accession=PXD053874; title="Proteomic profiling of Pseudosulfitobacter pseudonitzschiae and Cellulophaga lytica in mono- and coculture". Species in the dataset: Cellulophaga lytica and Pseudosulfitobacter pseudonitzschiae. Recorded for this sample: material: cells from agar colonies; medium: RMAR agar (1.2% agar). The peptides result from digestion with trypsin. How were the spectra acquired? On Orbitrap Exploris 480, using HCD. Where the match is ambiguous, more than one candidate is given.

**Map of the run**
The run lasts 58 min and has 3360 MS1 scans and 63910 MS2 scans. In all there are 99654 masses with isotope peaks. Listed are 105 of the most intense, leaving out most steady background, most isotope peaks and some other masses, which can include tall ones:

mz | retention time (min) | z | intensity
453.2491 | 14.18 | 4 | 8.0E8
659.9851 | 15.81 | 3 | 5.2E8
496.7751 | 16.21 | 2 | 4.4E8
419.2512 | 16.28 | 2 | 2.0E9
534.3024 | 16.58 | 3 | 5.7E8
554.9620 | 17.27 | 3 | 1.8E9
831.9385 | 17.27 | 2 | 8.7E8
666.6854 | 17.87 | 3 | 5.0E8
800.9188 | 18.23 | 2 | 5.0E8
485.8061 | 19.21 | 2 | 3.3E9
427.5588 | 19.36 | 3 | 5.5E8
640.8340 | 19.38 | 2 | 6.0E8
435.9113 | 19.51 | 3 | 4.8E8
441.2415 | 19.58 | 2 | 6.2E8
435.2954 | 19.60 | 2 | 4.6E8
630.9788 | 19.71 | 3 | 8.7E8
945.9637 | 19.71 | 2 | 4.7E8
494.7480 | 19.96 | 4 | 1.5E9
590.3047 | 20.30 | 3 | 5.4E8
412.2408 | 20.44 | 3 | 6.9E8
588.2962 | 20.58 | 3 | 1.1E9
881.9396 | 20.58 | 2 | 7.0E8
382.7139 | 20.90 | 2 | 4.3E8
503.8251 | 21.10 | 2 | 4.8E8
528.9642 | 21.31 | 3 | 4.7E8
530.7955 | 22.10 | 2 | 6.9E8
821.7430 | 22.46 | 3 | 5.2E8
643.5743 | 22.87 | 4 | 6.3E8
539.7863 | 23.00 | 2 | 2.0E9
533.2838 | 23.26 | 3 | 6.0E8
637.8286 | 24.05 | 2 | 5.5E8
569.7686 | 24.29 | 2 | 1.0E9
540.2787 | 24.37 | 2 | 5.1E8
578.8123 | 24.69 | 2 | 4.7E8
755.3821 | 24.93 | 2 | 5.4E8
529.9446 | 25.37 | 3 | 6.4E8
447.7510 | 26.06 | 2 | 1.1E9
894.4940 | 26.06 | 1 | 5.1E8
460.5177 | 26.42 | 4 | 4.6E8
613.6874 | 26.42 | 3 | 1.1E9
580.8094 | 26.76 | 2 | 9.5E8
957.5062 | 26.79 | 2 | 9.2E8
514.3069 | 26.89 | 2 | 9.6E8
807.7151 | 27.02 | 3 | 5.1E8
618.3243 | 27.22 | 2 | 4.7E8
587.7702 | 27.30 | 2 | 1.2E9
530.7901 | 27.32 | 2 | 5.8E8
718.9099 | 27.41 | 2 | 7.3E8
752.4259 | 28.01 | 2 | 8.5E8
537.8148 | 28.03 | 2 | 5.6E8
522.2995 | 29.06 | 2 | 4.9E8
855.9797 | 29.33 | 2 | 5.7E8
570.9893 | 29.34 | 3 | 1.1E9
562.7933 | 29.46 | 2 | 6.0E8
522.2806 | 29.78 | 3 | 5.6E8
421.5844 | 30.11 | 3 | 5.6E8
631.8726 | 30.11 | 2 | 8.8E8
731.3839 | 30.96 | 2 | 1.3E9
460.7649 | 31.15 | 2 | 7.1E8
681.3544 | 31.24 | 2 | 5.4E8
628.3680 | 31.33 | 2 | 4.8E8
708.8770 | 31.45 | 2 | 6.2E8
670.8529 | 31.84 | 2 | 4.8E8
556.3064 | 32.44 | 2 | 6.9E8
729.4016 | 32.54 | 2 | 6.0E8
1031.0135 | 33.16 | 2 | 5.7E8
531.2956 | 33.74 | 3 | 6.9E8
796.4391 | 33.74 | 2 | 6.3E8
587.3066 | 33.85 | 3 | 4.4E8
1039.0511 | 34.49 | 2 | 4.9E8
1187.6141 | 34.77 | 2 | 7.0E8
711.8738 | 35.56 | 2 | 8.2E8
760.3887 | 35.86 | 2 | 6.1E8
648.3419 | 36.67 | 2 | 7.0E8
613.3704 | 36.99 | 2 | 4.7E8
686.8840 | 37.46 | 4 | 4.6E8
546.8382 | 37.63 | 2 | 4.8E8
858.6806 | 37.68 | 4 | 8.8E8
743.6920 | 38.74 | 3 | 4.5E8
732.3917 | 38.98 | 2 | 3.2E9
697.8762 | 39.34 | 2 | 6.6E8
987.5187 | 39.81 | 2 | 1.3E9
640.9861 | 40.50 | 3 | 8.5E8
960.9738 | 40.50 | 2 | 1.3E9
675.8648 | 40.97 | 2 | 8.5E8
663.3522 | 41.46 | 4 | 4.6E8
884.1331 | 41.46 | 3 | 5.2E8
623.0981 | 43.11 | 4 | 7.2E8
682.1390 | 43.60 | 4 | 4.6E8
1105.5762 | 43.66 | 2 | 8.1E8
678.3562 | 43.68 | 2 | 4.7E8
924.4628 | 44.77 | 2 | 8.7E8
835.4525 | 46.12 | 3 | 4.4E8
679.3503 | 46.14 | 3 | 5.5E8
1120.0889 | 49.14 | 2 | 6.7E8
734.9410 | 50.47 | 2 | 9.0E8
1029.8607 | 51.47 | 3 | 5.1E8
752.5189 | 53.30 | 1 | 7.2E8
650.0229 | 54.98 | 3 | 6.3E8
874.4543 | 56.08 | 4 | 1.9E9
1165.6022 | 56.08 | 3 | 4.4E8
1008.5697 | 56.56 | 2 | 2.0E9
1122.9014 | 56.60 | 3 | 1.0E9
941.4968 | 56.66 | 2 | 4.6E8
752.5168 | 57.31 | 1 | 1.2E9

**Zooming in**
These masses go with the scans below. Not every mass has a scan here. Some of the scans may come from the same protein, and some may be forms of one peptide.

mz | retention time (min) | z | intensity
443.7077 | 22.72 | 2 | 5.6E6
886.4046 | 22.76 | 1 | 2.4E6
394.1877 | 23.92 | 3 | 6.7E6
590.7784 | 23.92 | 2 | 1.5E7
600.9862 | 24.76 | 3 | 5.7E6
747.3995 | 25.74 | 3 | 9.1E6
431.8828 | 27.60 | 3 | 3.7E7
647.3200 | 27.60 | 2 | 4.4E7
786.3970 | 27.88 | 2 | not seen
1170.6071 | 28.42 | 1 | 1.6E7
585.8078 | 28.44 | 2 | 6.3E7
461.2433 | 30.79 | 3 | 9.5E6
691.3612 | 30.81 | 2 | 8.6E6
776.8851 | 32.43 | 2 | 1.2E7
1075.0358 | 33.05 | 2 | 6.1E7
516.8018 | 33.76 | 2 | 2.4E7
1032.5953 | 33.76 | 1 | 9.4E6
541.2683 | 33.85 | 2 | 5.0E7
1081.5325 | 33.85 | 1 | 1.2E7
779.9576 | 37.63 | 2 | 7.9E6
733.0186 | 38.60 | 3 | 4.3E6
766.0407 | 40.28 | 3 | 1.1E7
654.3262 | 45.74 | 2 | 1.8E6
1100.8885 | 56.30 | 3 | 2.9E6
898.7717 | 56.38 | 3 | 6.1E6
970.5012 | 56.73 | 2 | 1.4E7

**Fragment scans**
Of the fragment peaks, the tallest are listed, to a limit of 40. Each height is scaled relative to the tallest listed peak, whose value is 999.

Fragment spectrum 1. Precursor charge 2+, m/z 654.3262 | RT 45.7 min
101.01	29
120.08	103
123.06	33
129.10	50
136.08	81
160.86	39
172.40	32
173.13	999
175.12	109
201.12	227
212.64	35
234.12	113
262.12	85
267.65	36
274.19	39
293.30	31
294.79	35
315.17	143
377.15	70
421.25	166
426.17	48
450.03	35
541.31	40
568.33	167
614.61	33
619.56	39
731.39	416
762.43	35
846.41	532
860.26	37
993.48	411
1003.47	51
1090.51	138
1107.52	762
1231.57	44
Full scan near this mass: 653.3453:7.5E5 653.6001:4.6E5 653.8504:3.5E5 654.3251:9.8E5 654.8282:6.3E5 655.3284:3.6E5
Proposed peptide: SINFDYFFVR (secure, 99%)
Source protein: Cytokinin riboside 5'-monophosphate phosphoribohydrolase (Celly_2781, F0RB21)
Peak identities: immonium F 120.08, immonium Y 136.08, a2+ 173.13, y1+ 175.12, b2+ 201.12, internal NF-CO 234.12, internal NF 262.12, y2+ 274.19, b3+ 315.17, internal NFD 377.15, y3+ 421.25, y4+ 568.33, y5+ 731.39, y6+ 846.41, y7+ 993.48, y8-NH3+ 1090.51, y8+ 1107.52

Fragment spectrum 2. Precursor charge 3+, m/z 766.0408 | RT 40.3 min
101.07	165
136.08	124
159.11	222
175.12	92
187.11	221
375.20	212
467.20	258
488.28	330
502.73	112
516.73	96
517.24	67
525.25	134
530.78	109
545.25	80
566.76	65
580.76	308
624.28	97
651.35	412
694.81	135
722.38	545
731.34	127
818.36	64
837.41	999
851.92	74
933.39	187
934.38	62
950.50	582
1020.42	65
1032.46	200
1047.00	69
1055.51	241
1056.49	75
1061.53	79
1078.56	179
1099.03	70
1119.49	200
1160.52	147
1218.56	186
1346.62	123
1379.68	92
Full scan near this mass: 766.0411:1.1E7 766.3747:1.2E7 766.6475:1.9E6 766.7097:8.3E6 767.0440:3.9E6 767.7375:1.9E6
Proposed peptide: VSPFYHWSDVQLDAYLAER (secure, 99%)
Source protein: Phosphoadenosine phosphosulfate reductase (Celly_1969, F0RD90)
Peak identities: immonium Q 101.07, immonium Y 136.08, a2+ 159.11, y1+ 175.12, b2+ 187.11, y3+ 375.20, y4+ 488.28, b8++ 502.73, y9-H2O++ 530.78, internal PFYH 545.25, y5+ 651.35, y6+ 722.38, internal PFYHWS 818.36, y7+ 837.41, y14++ 851.92, y8+ 950.50, y17-NH3++ 1047.00, y17++ 1055.51, y9-NH3+ 1061.53, y9+ 1078.56, y18++ 1099.03, b9+ 1119.49, b10+ 1218.56, b11+ 1346.62, y12+ 1379.68

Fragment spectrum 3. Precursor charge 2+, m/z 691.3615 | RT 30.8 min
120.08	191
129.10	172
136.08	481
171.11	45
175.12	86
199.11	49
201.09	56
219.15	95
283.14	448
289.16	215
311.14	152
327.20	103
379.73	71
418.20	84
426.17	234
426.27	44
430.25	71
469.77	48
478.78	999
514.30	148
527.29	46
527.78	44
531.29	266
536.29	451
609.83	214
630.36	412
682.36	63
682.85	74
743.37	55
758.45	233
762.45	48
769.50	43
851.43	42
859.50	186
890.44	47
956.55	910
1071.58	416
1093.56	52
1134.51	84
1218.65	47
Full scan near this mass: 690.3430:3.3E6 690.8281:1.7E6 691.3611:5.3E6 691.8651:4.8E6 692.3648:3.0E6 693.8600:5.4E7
Proposed peptide: YFDPTKVLENR (secure, 99%)
Source protein: Phosphoadenosine phosphosulfate reductase (Celly_1969, F0RD90)
Peak identities: immonium F 120.08, immonium Y 136.08, internal PT-CO 171.11, y1+ 175.12, internal PT 199.11, a2+ 283.14, y2+ 289.16, b2+ 311.14, internal PTK 327.20, y6++ 379.73, y3+ 418.20, b3+ 426.17, internal PTKV 426.27, y7++ 430.25, y8-H2O++ 469.77, y8++ 478.78, y9-H2O++ 527.29, y9-NH3++ 527.78, y4+ 531.29, y9++ 536.29, y10++ 609.83, y5+ 630.36, p-H2O++ 682.36, p-NH3++ 682.85, y6+ 758.45, b7+ 851.43, y7+ 859.50, y8+ 956.55, y9+ 1071.58, b9+ 1093.56, y10+ 1218.65
Probably co-isolated: VFDEFNDPELR/2 at m/z 690.83, with y4+ 514.30, y6+ 743.37, y7+ 890.44, y9+ 1134.51

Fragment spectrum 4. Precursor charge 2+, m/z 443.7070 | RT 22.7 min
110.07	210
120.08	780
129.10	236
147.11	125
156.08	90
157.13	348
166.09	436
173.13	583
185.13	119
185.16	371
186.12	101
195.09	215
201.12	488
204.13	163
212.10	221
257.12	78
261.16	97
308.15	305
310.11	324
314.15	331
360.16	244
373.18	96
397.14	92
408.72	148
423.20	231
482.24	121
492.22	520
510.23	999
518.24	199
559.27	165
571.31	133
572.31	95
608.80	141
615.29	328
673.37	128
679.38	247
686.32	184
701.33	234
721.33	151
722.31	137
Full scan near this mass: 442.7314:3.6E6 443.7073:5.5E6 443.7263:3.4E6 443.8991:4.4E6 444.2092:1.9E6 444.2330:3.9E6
Proposed peptide: GHDLSPNF (secure, 99%)
Source protein: Cytokinin riboside 5'-monophosphate phosphoribohydrolase (Celly_2781, F0RB21)
Peak identities: immonium H 110.07, immonium F 120.08, y1+ 166.09, internal LS-CO 173.13, b2+ 195.09, internal LS 201.12, b4++ 212.10, b3+ 310.11, y3-NH3+ 360.16, b4+ 423.20, a5+ 482.24, b5-H2O+ 492.22, b5+ 510.23, b7+ 721.33

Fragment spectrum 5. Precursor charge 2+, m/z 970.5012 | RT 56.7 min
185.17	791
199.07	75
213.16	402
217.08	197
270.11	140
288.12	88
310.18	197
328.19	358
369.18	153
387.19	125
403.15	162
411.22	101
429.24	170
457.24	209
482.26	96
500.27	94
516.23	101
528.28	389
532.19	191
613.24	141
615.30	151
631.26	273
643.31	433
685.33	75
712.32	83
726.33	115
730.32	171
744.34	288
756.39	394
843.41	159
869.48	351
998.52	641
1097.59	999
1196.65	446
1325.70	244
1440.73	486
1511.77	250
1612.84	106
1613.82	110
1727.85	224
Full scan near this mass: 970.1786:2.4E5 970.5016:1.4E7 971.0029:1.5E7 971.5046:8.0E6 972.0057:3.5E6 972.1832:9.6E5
Proposed peptide: IVDTADEVVEIIDAFYK (secure, 99%)
Source protein: Cytokinin riboside 5'-monophosphate phosphoribohydrolase (Celly_2781, F0RB21)
Peak identities: a2+ 185.17, internal DT-H2O 199.07, b2+ 213.16, internal DT 217.08, internal DTA-H2O 270.11, internal DTA 288.12, y2+ 310.18, b3+ 328.19, internal VDTA 387.19, internal DTAD 403.15, b4-H2O+ 411.22, b4+ 429.24, y3+ 457.24, b5-H2O+ 482.26, b5+ 500.27, y4+ 528.28, b6+ 615.30, y5+ 643.31, b7-H2O+ 726.33, b7+ 744.34, y6+ 756.39, b8+ 843.41, y7+ 869.48, y8+ 998.52, y9+ 1097.59, y10+ 1196.65, y11+ 1325.70, y12+ 1440.73, y13+ 1511.77, y15+ 1727.85

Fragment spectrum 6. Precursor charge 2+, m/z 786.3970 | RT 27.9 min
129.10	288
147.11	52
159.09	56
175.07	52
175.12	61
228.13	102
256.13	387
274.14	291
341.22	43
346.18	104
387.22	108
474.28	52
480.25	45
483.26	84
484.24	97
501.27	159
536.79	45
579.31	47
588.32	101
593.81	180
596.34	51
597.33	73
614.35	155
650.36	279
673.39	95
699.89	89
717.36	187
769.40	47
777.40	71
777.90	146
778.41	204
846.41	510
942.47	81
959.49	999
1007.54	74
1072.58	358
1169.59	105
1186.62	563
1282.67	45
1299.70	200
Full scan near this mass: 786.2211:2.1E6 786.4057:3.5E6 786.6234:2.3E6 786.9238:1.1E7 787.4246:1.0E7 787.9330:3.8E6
Proposed peptide: EGSKYYELAVDVAK (uncertain, 60%); alternatively M[Oxidation]SAAGHSGIRWQVR (outside chance, 10%)
The fragments do not clearly separate these candidates.
Source protein: Cytokinin riboside 5'-monophosphate phosphoribohydrolase (Celly_2781, F0RB21), if the peptide is right
Peak identities under the best match: y1-H2O+ 129.10, y1+ 147.11, p-H2O++ 777.40, y9+ 1007.54

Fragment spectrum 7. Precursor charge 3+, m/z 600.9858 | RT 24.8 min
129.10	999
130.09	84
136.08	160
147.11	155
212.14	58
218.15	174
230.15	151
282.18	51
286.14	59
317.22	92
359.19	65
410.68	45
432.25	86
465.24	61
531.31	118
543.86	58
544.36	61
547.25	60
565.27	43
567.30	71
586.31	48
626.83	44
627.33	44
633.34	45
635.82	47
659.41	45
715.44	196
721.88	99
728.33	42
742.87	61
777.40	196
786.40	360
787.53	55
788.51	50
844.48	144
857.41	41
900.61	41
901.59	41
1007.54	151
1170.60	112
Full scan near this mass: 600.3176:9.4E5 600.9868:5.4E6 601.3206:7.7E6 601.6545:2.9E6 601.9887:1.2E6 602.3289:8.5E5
Proposed peptide: TKEGSKYYELAVDVAK (secure, 99%)
Source protein: Cytokinin riboside 5'-monophosphate phosphoribohydrolase (Celly_2781, F0RB21)
Peak identities: y1-H2O+ 129.10, y1-NH3+ 130.09, immonium Y 136.08, y1+ 147.11, b2-H2O+ 212.14, y2+ 218.15, b2+ 230.15, internal AVD 286.14, y3+ 317.22, b3+ 359.19, y4+ 432.25, y5+ 531.31, y15+++ 567.30, b11++ 635.82, y7+ 715.44, y13++ 721.88, b13++ 742.87, y14-H2O++ 777.40, y14++ 786.40, y8+ 844.48, y9+ 1007.54, y10+ 1170.60

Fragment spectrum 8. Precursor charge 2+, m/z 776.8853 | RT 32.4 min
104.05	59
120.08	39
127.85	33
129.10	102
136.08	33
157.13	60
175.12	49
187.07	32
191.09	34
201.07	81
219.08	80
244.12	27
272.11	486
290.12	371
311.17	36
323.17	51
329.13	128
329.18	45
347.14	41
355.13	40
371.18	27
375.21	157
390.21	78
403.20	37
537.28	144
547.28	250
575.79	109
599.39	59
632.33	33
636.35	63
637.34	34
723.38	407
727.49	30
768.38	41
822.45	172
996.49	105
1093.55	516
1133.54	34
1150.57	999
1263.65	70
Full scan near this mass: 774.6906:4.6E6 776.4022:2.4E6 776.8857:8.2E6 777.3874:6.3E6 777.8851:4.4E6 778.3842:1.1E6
Proposed peptide: MSAIGPC[+71.0371]VSVFGSAR (probable, 90%)
Source protein: Cytokinin riboside 5'-monophosphate phosphoribohydrolase (Celly_2781, F0RB21)
Peak identities: immonium M 104.05, immonium F 120.08, y1+ 175.12, a2+ 191.09, b2-H2O+ 201.07, b2+ 219.08, b3-H2O+ 272.11, b3+ 290.12, internal GPC[+71.0371] 329.13, internal SAIG 329.18, internal PC[+71.0371]V 371.18, a4+ 375.21, y4+ 390.21, b4+ 403.20, y5+ 537.28, y10++ 547.28, y11++ 575.79, y12++ 632.33, y6+ 636.35, y7+ 723.38, p-NH3++ 768.38, y8+ 822.45, y9+ 996.49, y10+ 1093.55, y11-NH3+ 1133.54, y11+ 1150.57, y12+ 1263.65

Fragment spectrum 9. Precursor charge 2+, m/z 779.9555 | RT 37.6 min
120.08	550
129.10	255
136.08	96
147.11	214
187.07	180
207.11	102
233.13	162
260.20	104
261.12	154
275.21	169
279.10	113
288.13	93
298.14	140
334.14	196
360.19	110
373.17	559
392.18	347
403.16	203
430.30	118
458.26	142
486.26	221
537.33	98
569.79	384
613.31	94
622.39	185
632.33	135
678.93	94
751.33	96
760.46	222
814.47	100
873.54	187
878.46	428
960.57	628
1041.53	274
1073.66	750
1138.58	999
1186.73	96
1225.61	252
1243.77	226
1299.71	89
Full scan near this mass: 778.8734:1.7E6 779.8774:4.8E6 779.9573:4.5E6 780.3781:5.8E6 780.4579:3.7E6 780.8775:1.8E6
Proposed peptide: DSLGILSLSKDGILK (secure, 99%)
Source protein: Phosphoadenosine phosphosulfate reductase (Celly_1969, F0RD90)
Peak identities: y1-H2O+ 129.10, y1+ 147.11, y2+ 260.20, b3-H2O+ 298.14, b4+ 373.17, y4+ 430.30, a5+ 458.26, b5+ 486.26, y10++ 537.33, y12++ 622.39, y13++ 678.93, y7+ 760.46, y8+ 873.54, y9+ 960.57, y10+ 1073.66, y11+ 1186.73, y12+ 1243.77, b13+ 1299.71
Probably co-isolated: EGFSPYVFEDVAAK/2 at m/z 779.88, with b2+ 187.07, b3+ 334.14, y6+ 632.33, y8+ 878.46, y9+ 1041.53, y10+ 1138.58, y11+ 1225.61

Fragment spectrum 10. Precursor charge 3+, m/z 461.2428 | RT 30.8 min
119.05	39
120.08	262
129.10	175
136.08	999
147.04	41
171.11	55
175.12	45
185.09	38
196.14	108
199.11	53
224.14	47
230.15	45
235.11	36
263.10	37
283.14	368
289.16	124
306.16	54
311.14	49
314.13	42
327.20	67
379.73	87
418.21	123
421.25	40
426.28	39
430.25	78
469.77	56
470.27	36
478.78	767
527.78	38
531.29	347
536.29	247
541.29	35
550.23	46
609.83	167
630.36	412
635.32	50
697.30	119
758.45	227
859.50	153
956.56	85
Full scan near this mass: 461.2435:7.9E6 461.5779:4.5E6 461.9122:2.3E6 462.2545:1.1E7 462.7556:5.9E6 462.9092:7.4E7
Same neutral mass as scan 3, at another charge and at about the same time. Recurring here: that scan's y6+, y6++, y7+, y7++, y8+, y8++, y9++ and y10++.
Proposed peptide: YFDPTKVLENR (secure, 99%)
Source protein: Phosphoadenosine phosphosulfate reductase (Celly_1969, F0RD90)
Peak identities: immonium F 120.08, immonium Y 136.08, internal PT-CO 171.11, y1+ 175.12, internal PT 199.11, internal TK 230.15, internal FD-CO 235.11, internal FD 263.10, a2+ 283.14, y2+ 289.16, b2+ 311.14, internal DPT 314.13, internal PTK 327.20, y6++ 379.73, y3+ 418.21, y7-H2O++ 421.25, y7++ 430.25, y8-H2O++ 469.77, y8-NH3++ 470.27, y8++ 478.78, y9-NH3++ 527.78, y4+ 531.29, y9++ 536.29, y10++ 609.83, y5+ 630.36, y6+ 758.45, y7+ 859.50, y8+ 956.56

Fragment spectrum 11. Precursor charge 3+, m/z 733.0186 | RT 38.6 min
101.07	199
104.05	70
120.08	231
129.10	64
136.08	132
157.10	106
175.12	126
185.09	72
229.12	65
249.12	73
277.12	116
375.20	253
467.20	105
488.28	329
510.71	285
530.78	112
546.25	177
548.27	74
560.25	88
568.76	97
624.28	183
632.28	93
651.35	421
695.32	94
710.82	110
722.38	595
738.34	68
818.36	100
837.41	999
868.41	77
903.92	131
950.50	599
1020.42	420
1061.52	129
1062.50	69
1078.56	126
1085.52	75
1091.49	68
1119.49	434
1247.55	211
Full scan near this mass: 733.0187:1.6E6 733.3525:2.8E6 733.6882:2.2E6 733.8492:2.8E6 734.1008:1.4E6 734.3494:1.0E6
Against scan 2, this peptide measures about 99.07 Da lighter. The peaks in common include scan 2's y1+, y3+, y4+, y5+, y6+, y7+, y8+ and y9+. Shifted by that mass: that scan's b9+ to 1020.42 (b8+ here), b10+ to 1119.49 (b9+ here), b11+ to 1247.55 (b10+ here).
Proposed peptide: SPFYHWSDVQLDAYLAER (secure, 99%)
Source protein: Phosphoadenosine phosphosulfate reductase (Celly_1969, F0RD90)
Peak identities: immonium Q 101.07, immonium F 120.08, immonium Y 136.08, a2+ 157.10, y1+ 175.12, b2+ 185.09, internal LD 229.12, y3+ 375.20, y4+ 488.28, b8++ 510.71, y9-H2O++ 530.78, b9++ 560.25, b10++ 624.28, b5+ 632.28, y5+ 651.35, y6+ 722.38, b12++ 738.34, b6+ 818.36, y7+ 837.41, y8+ 950.50, b8+ 1020.42, y9-NH3+ 1061.52, y9+ 1078.56, a9+ 1091.49, b9+ 1119.49, b10+ 1247.55

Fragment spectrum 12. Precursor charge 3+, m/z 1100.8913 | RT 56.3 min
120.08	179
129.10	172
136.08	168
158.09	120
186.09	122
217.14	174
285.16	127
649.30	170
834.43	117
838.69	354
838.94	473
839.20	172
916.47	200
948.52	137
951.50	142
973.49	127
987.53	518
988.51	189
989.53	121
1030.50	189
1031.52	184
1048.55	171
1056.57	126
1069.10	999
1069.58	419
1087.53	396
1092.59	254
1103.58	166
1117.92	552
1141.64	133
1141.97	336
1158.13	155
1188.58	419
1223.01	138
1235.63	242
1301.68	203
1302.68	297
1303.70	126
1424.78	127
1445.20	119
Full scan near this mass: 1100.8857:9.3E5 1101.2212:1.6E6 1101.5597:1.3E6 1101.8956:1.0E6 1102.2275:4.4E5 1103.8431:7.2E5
Proposed peptide: YYELAVDVAKSIAEAGYGVITGGGPGIMEAGNK (probable, 90%)
Source protein: Cytokinin riboside 5'-monophosphate phosphoribohydrolase (Celly_2781, F0RB21)
Peak identities: y1-H2O+ 129.10, immonium Y 136.08, y6+ 649.30, y9+ 916.47, y10+ 973.49, y11+ 1030.50, y22++ 1031.52, b20-NH3++ 1048.55, y12+ 1087.53, y13+ 1188.58, y14+ 1301.68, y14+ isotope 1302.68

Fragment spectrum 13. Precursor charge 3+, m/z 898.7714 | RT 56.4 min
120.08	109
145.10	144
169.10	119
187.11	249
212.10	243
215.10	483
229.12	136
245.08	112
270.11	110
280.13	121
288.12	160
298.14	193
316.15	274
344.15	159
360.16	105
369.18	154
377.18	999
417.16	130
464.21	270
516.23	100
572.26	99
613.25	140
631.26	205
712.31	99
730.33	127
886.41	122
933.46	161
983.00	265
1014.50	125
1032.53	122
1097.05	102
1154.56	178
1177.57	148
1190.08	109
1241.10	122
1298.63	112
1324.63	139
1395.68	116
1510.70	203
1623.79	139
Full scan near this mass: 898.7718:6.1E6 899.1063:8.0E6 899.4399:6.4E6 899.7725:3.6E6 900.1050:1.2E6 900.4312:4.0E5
Proposed peptide: VDTADEVVEIIDAFYKGHDLSPNF (secure, 99%)
Source protein: Cytokinin riboside 5'-monophosphate phosphoribohydrolase (Celly_2781, F0RB21)
Peak identities: immonium F 120.08, a2+ 187.11, internal PN 212.10, b2+ 215.10, internal EV 229.12, internal DE 245.08, internal DTA-H2O 270.11, y2+ 280.13, internal DTA 288.12, b3-H2O+ 298.14, b3+ 316.15, internal DEV 344.15, y3-NH3+ 360.16, b4-H2O+ 369.18, y3+ 377.18, internal TADE 417.16, y4+ 464.21, b6-H2O+ 613.25, b6+ 631.26, b7-H2O+ 712.31, b7+ 730.33, y8+ 886.41, b17++ 933.46, y17++ 983.00, y9+ 1014.50, y18++ 1032.53, y19++ 1097.05, y20++ 1154.56, y10+ 1177.57, y21++ 1190.08, y11+ 1324.63, y12+ 1395.68, y13+ 1510.70, y14+ 1623.79

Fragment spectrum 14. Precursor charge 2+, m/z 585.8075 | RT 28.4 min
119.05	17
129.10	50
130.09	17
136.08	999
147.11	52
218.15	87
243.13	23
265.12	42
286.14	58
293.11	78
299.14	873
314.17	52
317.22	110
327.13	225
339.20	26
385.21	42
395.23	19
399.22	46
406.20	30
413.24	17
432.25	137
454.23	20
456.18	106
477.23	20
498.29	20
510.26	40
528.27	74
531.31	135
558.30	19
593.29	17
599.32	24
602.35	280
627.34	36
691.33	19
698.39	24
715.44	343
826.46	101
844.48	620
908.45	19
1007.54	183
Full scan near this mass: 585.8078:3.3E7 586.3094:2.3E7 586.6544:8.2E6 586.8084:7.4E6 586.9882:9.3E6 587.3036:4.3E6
Relative to scan 7, this peptide measures about 630.34 Da lighter. Recurring here: scan 7's y1+, y2+, y3+, y4+, y5+, y7+, y8+ and y9+.
Proposed peptide: YYELAVDVAK (secure, 99%)
Source protein: Cytokinin riboside 5'-monophosphate phosphoribohydrolase (Celly_2781, F0RB21)
Peak identities: y1-H2O+ 129.10, y1-NH3+ 130.09, immonium Y 136.08, y1+ 147.11, y2+ 218.15, internal EL 243.13, internal YE-CO 265.12, internal AVD 286.14, internal YE 293.11, a2+ 299.14, internal ELA 314.17, y3+ 317.22, b2+ 327.13, internal LAVD 399.22, internal YEL 406.20, internal ELAV 413.24, y4+ 432.25, b3+ 456.18, internal YELA 477.23, y5+ 531.31, y6+ 602.35, y7+ 715.44, y8-H2O+ 826.46, y8+ 844.48, y9+ 1007.54

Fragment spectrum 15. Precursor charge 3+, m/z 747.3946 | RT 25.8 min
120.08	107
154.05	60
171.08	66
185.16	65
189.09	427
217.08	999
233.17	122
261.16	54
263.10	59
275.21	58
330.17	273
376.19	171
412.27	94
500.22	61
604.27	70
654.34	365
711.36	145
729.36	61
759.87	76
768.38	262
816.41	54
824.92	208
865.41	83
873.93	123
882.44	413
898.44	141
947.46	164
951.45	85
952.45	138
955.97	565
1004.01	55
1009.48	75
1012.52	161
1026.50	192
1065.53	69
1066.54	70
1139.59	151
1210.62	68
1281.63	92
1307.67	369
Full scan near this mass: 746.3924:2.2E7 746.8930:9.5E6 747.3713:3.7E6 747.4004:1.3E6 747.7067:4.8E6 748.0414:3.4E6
Proposed peptide: unknown

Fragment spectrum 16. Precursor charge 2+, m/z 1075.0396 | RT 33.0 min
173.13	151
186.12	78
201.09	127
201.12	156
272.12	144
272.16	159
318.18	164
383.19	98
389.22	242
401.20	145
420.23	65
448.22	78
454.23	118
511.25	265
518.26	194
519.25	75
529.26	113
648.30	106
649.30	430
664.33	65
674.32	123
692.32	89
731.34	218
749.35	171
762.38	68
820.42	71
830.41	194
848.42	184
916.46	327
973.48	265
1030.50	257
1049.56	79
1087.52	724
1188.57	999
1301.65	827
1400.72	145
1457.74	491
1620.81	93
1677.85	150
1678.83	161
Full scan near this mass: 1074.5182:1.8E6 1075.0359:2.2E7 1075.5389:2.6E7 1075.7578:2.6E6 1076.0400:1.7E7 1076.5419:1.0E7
Relative to scan 12, the neutral mass is about 1151.59 Da lighter. Shared peaks include scan 12's y6+, y9+, y10+, y11+, y12+, y13+ and y14+.
Proposed peptide: SIAEAGYGVITGGGPGIMEAGNK (secure, 99%)
Source protein: Cytokinin riboside 5'-monophosphate phosphoribohydrolase (Celly_2781, F0RB21)
Peak identities: a2+ 173.13, internal AE 201.09, b2+ 201.12, internal AEA 272.12, b3+ 272.16, y3+ 318.18, b4-H2O+ 383.19, y4+ 389.22, b4+ 401.20, b5-H2O+ 454.23, b6-H2O+ 511.25, y5+ 518.26, b6+ 529.26, y6+ 649.30, a7+ 664.33, b7-H2O+ 674.32, b7+ 692.32, b8-H2O+ 731.34, b8+ 749.35, y7+ 762.38, a9+ 820.42, b9-H2O+ 830.41, b9+ 848.42, y9+ 916.46, y10+ 973.48, y11+ 1030.50, y12+ 1087.52, y13+ 1188.57, y14+ 1301.65, y15+ 1400.72, y16+ 1457.74, y17+ 1620.81

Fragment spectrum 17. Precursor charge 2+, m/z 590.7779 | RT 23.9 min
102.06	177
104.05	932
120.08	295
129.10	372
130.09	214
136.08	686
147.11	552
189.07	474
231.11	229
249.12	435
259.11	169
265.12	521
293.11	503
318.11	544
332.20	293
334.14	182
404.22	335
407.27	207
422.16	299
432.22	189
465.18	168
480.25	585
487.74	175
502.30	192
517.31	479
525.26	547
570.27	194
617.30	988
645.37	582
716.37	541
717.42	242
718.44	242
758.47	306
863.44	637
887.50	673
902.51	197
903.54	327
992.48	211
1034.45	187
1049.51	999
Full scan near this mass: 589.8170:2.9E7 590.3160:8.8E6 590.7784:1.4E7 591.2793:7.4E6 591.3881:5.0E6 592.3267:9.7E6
Proposed peptide: MGEFVHGFEK (secure, 99%)
Source protein: Cytokinin riboside 5'-monophosphate phosphoribohydrolase (Celly_2781, F0RB21)
Peak identities: immonium E 102.06, immonium M 104.05, immonium F 120.08, y1-H2O+ 129.10, y1-NH3+ 130.09, y1+ 147.11, b2+ 189.07, b3+ 318.11, internal GEF 334.14, y7++ 432.22, b4+ 465.18, y4+ 480.25, y8-H2O++ 487.74, y9++ 525.26, y5+ 617.30, y6+ 716.37, y7+ 863.44, y8+ 992.48, b9+ 1034.45, y9+ 1049.51

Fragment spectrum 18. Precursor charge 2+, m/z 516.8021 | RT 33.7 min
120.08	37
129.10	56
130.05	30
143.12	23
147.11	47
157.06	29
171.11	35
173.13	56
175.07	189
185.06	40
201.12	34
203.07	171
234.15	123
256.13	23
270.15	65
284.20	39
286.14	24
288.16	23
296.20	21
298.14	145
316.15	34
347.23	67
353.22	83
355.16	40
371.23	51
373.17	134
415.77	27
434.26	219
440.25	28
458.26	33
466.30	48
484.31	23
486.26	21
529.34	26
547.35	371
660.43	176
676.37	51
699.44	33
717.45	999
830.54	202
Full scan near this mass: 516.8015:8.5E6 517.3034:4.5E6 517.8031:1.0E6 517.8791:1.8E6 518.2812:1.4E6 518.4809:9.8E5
Relative to scan 9, this peptide measures about 526.31 Da lighter. Shared peaks include scan 9's b4+, b5+ and y1+. Shifted by that mass: scan 9's y7+ to 234.15 (y2+ here), y8+ to 347.23 (y3+ here), y9+ to 434.26 (y4+ here), y10+ to 547.35 (y5+ here), y11+ to 660.43 (y6+ here).
Proposed peptide: DSLGILSLSK (secure, 99%)
Source protein: Phosphoadenosine phosphosulfate reductase (Celly_1969, F0RD90)
Peak identities: y1-H2O+ 129.10, internal LG-CO 143.12, y1+ 147.11, internal LG 171.11, internal SL-CO 173.13, a2+ 175.07, b2-H2O+ 185.06, internal SL 201.12, b2+ 203.07, y2+ 234.15, internal LGI 284.20, a3+ 288.16, b3-H2O+ 298.14, b3+ 316.15, y3+ 347.23, b4-H2O+ 355.16, internal SLGI 371.23, b4+ 373.17, y8++ 415.77, y4+ 434.26, a5+ 458.26, b5+ 486.26, y5-H2O+ 529.34, y5+ 547.35, y6+ 660.43, y7-H2O+ 699.44, y7+ 717.45, y8+ 830.54

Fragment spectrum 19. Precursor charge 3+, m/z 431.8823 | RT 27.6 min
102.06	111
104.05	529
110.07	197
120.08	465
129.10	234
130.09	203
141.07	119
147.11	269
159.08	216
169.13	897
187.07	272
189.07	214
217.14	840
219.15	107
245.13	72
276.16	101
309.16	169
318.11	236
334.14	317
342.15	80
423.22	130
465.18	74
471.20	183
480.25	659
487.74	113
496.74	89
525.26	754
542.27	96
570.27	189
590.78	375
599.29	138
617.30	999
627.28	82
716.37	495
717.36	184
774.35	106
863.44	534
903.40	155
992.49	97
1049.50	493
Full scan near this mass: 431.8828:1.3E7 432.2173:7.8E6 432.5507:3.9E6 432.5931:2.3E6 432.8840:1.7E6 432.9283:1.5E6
Against scan 17, this peptide measures about 113.08 Da heavier. The peaks in common include scan 17's y1+, y4+, y5+, y6+, y7+, y8+, y9+ and y9++.
Proposed peptide: IMGEFVHGFEK (secure, 99%)
Source protein: Cytokinin riboside 5'-monophosphate phosphoribohydrolase (Celly_2781, F0RB21)
Peak identities: immonium E 102.06, immonium M 104.05, immonium H 110.07, immonium F 120.08, y1-H2O+ 129.10, y1-NH3+ 130.09, y1+ 147.11, internal GE-CO 159.08, internal GE 187.07, internal MG 189.07, a2+ 217.14, b2+ 245.13, y2+ 276.16, y5++ 309.16, internal MGE 318.11, internal GEF 334.14, internal HGF 342.15, y3+ 423.22, internal MGEF 465.18, internal HGFE 471.20, y4+ 480.25, y8-H2O++ 487.74, y8++ 496.74, y9++ 525.26, y10++ 590.78, y5-H2O+ 599.29, y5+ 617.30, y6+ 716.37, y7+ 863.44, y8+ 992.49, y9+ 1049.50

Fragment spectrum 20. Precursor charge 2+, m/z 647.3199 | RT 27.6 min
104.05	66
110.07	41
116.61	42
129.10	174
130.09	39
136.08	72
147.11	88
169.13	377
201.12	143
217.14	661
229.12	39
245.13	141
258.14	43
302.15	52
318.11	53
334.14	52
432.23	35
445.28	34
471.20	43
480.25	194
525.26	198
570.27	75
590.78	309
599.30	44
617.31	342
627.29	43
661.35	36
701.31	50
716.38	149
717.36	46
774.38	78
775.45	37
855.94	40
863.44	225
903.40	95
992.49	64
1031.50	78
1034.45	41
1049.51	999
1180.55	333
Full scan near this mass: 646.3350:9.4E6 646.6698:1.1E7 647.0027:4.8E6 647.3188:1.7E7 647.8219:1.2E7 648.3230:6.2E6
The same neutral mass as scan 19, at another charge and at about the same time. The peaks in common include scan 19's y4+, y5+, y6+, y7+, y8+, y9+, y9++ and y10++.
Proposed peptide: IMGEFVHGFEK (secure, 99%)
Source protein: Cytokinin riboside 5'-monophosphate phosphoribohydrolase (Celly_2781, F0RB21)
Peak identities: immonium M 104.05, immonium H 110.07, y1-H2O+ 129.10, y1-NH3+ 130.09, y1+ 147.11, a2+ 217.14, b2+ 245.13, y2-H2O+ 258.14, b3+ 302.15, internal MGE 318.11, internal GEF 334.14, y7++ 432.23, internal HGFE 471.20, y4+ 480.25, y9++ 525.26, y10++ 590.78, y5-H2O+ 599.30, y5+ 617.31, y6+ 716.38, y7+ 863.44, y8+ 992.49, y9-H2O+ 1031.50, y9+ 1049.51, y10+ 1180.55

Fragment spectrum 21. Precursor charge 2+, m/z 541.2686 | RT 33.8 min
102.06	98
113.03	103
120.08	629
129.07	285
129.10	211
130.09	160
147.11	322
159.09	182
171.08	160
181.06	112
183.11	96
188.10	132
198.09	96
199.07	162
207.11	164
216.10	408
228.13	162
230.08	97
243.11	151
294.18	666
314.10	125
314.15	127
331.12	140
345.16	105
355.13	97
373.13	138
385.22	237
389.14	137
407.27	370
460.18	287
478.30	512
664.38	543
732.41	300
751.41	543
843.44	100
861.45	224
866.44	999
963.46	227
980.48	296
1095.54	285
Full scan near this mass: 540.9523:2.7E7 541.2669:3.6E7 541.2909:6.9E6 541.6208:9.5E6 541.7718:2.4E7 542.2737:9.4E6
Proposed peptide: TNDSWALFK (secure, 99%)
Source protein: Cytokinin riboside 5'-monophosphate phosphoribohydrolase (Celly_2781, F0RB21)
Peak identities: immonium F 120.08, y1-H2O+ 129.10, y1-NH3+ 130.09, y1+ 147.11, immonium W 159.09, a2+ 188.10, b2-H2O+ 198.09, b2-NH3+ 199.07, b2+ 216.10, internal ND 230.08, y2+ 294.18, b3-NH3+ 314.10, b3+ 331.12, internal SWA 345.16, internal DSW 389.14, y3+ 407.27, internal DSWA 460.18, y4+ 478.30, y5+ 664.38, y6+ 751.41, y7+ 866.44, y8-NH3+ 963.46, y8+ 980.48

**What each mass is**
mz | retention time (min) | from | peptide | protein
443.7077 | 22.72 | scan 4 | GHDLSPNF | Cytokinin riboside 5'-monophosphate phosphoribohydrolase (F0RB21)
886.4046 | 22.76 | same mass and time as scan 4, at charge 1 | GHDLSPNF | Cytokinin riboside 5'-monophosphate phosphoribohydrolase (F0RB21)
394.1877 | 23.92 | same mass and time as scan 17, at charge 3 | MGEFVHGFEK | Cytokinin riboside 5'-monophosphate phosphoribohydrolase (F0RB21)
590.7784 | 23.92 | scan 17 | MGEFVHGFEK | Cytokinin riboside 5'-monophosphate phosphoribohydrolase (F0RB21)
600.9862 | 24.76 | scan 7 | TKEGSKYYELAVDVAK | Cytokinin riboside 5'-monophosphate phosphoribohydrolase (F0RB21)
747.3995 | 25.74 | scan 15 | unlabelled | -
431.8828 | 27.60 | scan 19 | IMGEFVHGFEK | Cytokinin riboside 5'-monophosphate phosphoribohydrolase (F0RB21)
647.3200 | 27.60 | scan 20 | IMGEFVHGFEK | Cytokinin riboside 5'-monophosphate phosphoribohydrolase (F0RB21)
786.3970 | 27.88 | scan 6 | EGSKYYELAVDVAK (uncertain) | Cytokinin riboside 5'-monophosphate phosphoribohydrolase (F0RB21), if the peptide is right
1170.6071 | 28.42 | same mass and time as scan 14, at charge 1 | YYELAVDVAK | Cytokinin riboside 5'-monophosphate phosphoribohydrolase (F0RB21)
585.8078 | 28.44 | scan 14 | YYELAVDVAK | Cytokinin riboside 5'-monophosphate phosphoribohydrolase (F0RB21)
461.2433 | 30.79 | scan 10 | YFDPTKVLENR | Phosphoadenosine phosphosulfate reductase (F0RD90)
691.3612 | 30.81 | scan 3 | YFDPTKVLENR | Phosphoadenosine phosphosulfate reductase (F0RD90)
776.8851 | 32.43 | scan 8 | MSAIGPC[+71.0371]VSVFGSAR | Cytokinin riboside 5'-monophosphate phosphoribohydrolase (F0RB21)
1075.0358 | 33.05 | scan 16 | SIAEAGYGVITGGGPGIMEAGNK | Cytokinin riboside 5'-monophosphate phosphoribohydrolase (F0RB21)
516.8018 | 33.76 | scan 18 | DSLGILSLSK | Phosphoadenosine phosphosulfate reductase (F0RD90)
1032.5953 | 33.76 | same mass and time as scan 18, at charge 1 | DSLGILSLSK | Phosphoadenosine phosphosulfate reductase (F0RD90)
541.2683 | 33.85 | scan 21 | TNDSWALFK | Cytokinin riboside 5'-monophosphate phosphoribohydrolase (F0RB21)
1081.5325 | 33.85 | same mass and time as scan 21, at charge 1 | TNDSWALFK | Cytokinin riboside 5'-monophosphate phosphoribohydrolase (F0RB21)
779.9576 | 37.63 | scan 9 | DSLGILSLSKDGILK | Phosphoadenosine phosphosulfate reductase (F0RD90)
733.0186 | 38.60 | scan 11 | SPFYHWSDVQLDAYLAER | Phosphoadenosine phosphosulfate reductase (F0RD90)
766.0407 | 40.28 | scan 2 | VSPFYHWSDVQLDAYLAER | Phosphoadenosine phosphosulfate reductase (F0RD90)
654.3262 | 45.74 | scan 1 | SINFDYFFVR | Cytokinin riboside 5'-monophosphate phosphoribohydrolase (F0RB21)
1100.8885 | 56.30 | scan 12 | YYELAVDVAKSIAEAGYGVITGGGPGIMEAGNK | Cytokinin riboside 5'-monophosphate phosphoribohydrolase (F0RB21)
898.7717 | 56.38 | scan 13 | VDTADEVVEIIDAFYKGHDLSPNF | Cytokinin riboside 5'-monophosphate phosphoribohydrolase (F0RB21)
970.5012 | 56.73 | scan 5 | IVDTADEVVEIIDAFYK | Cytokinin riboside 5'-monophosphate phosphoribohydrolase (F0RB21)

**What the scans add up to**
- Scans 1, 4, 5, 7, 8, 12, 13, 14, 16, 17, 19, 20 and 21: 12 peptides of Cytokinin riboside 5'-monophosphate phosphoribohydrolase (Celly_2781, F0RB21). These scans cover residues 15-88, 119-128 and 204-228 of its 228 residues. Scan 6 may belong here too.
- Scans 2, 3, 9, 10, 11 and 18: 5 peptides of Phosphoadenosine phosphosulfate reductase (Celly_1969, F0RD90). These scans cover residues 150-183 and 191-201 of its 207 residues.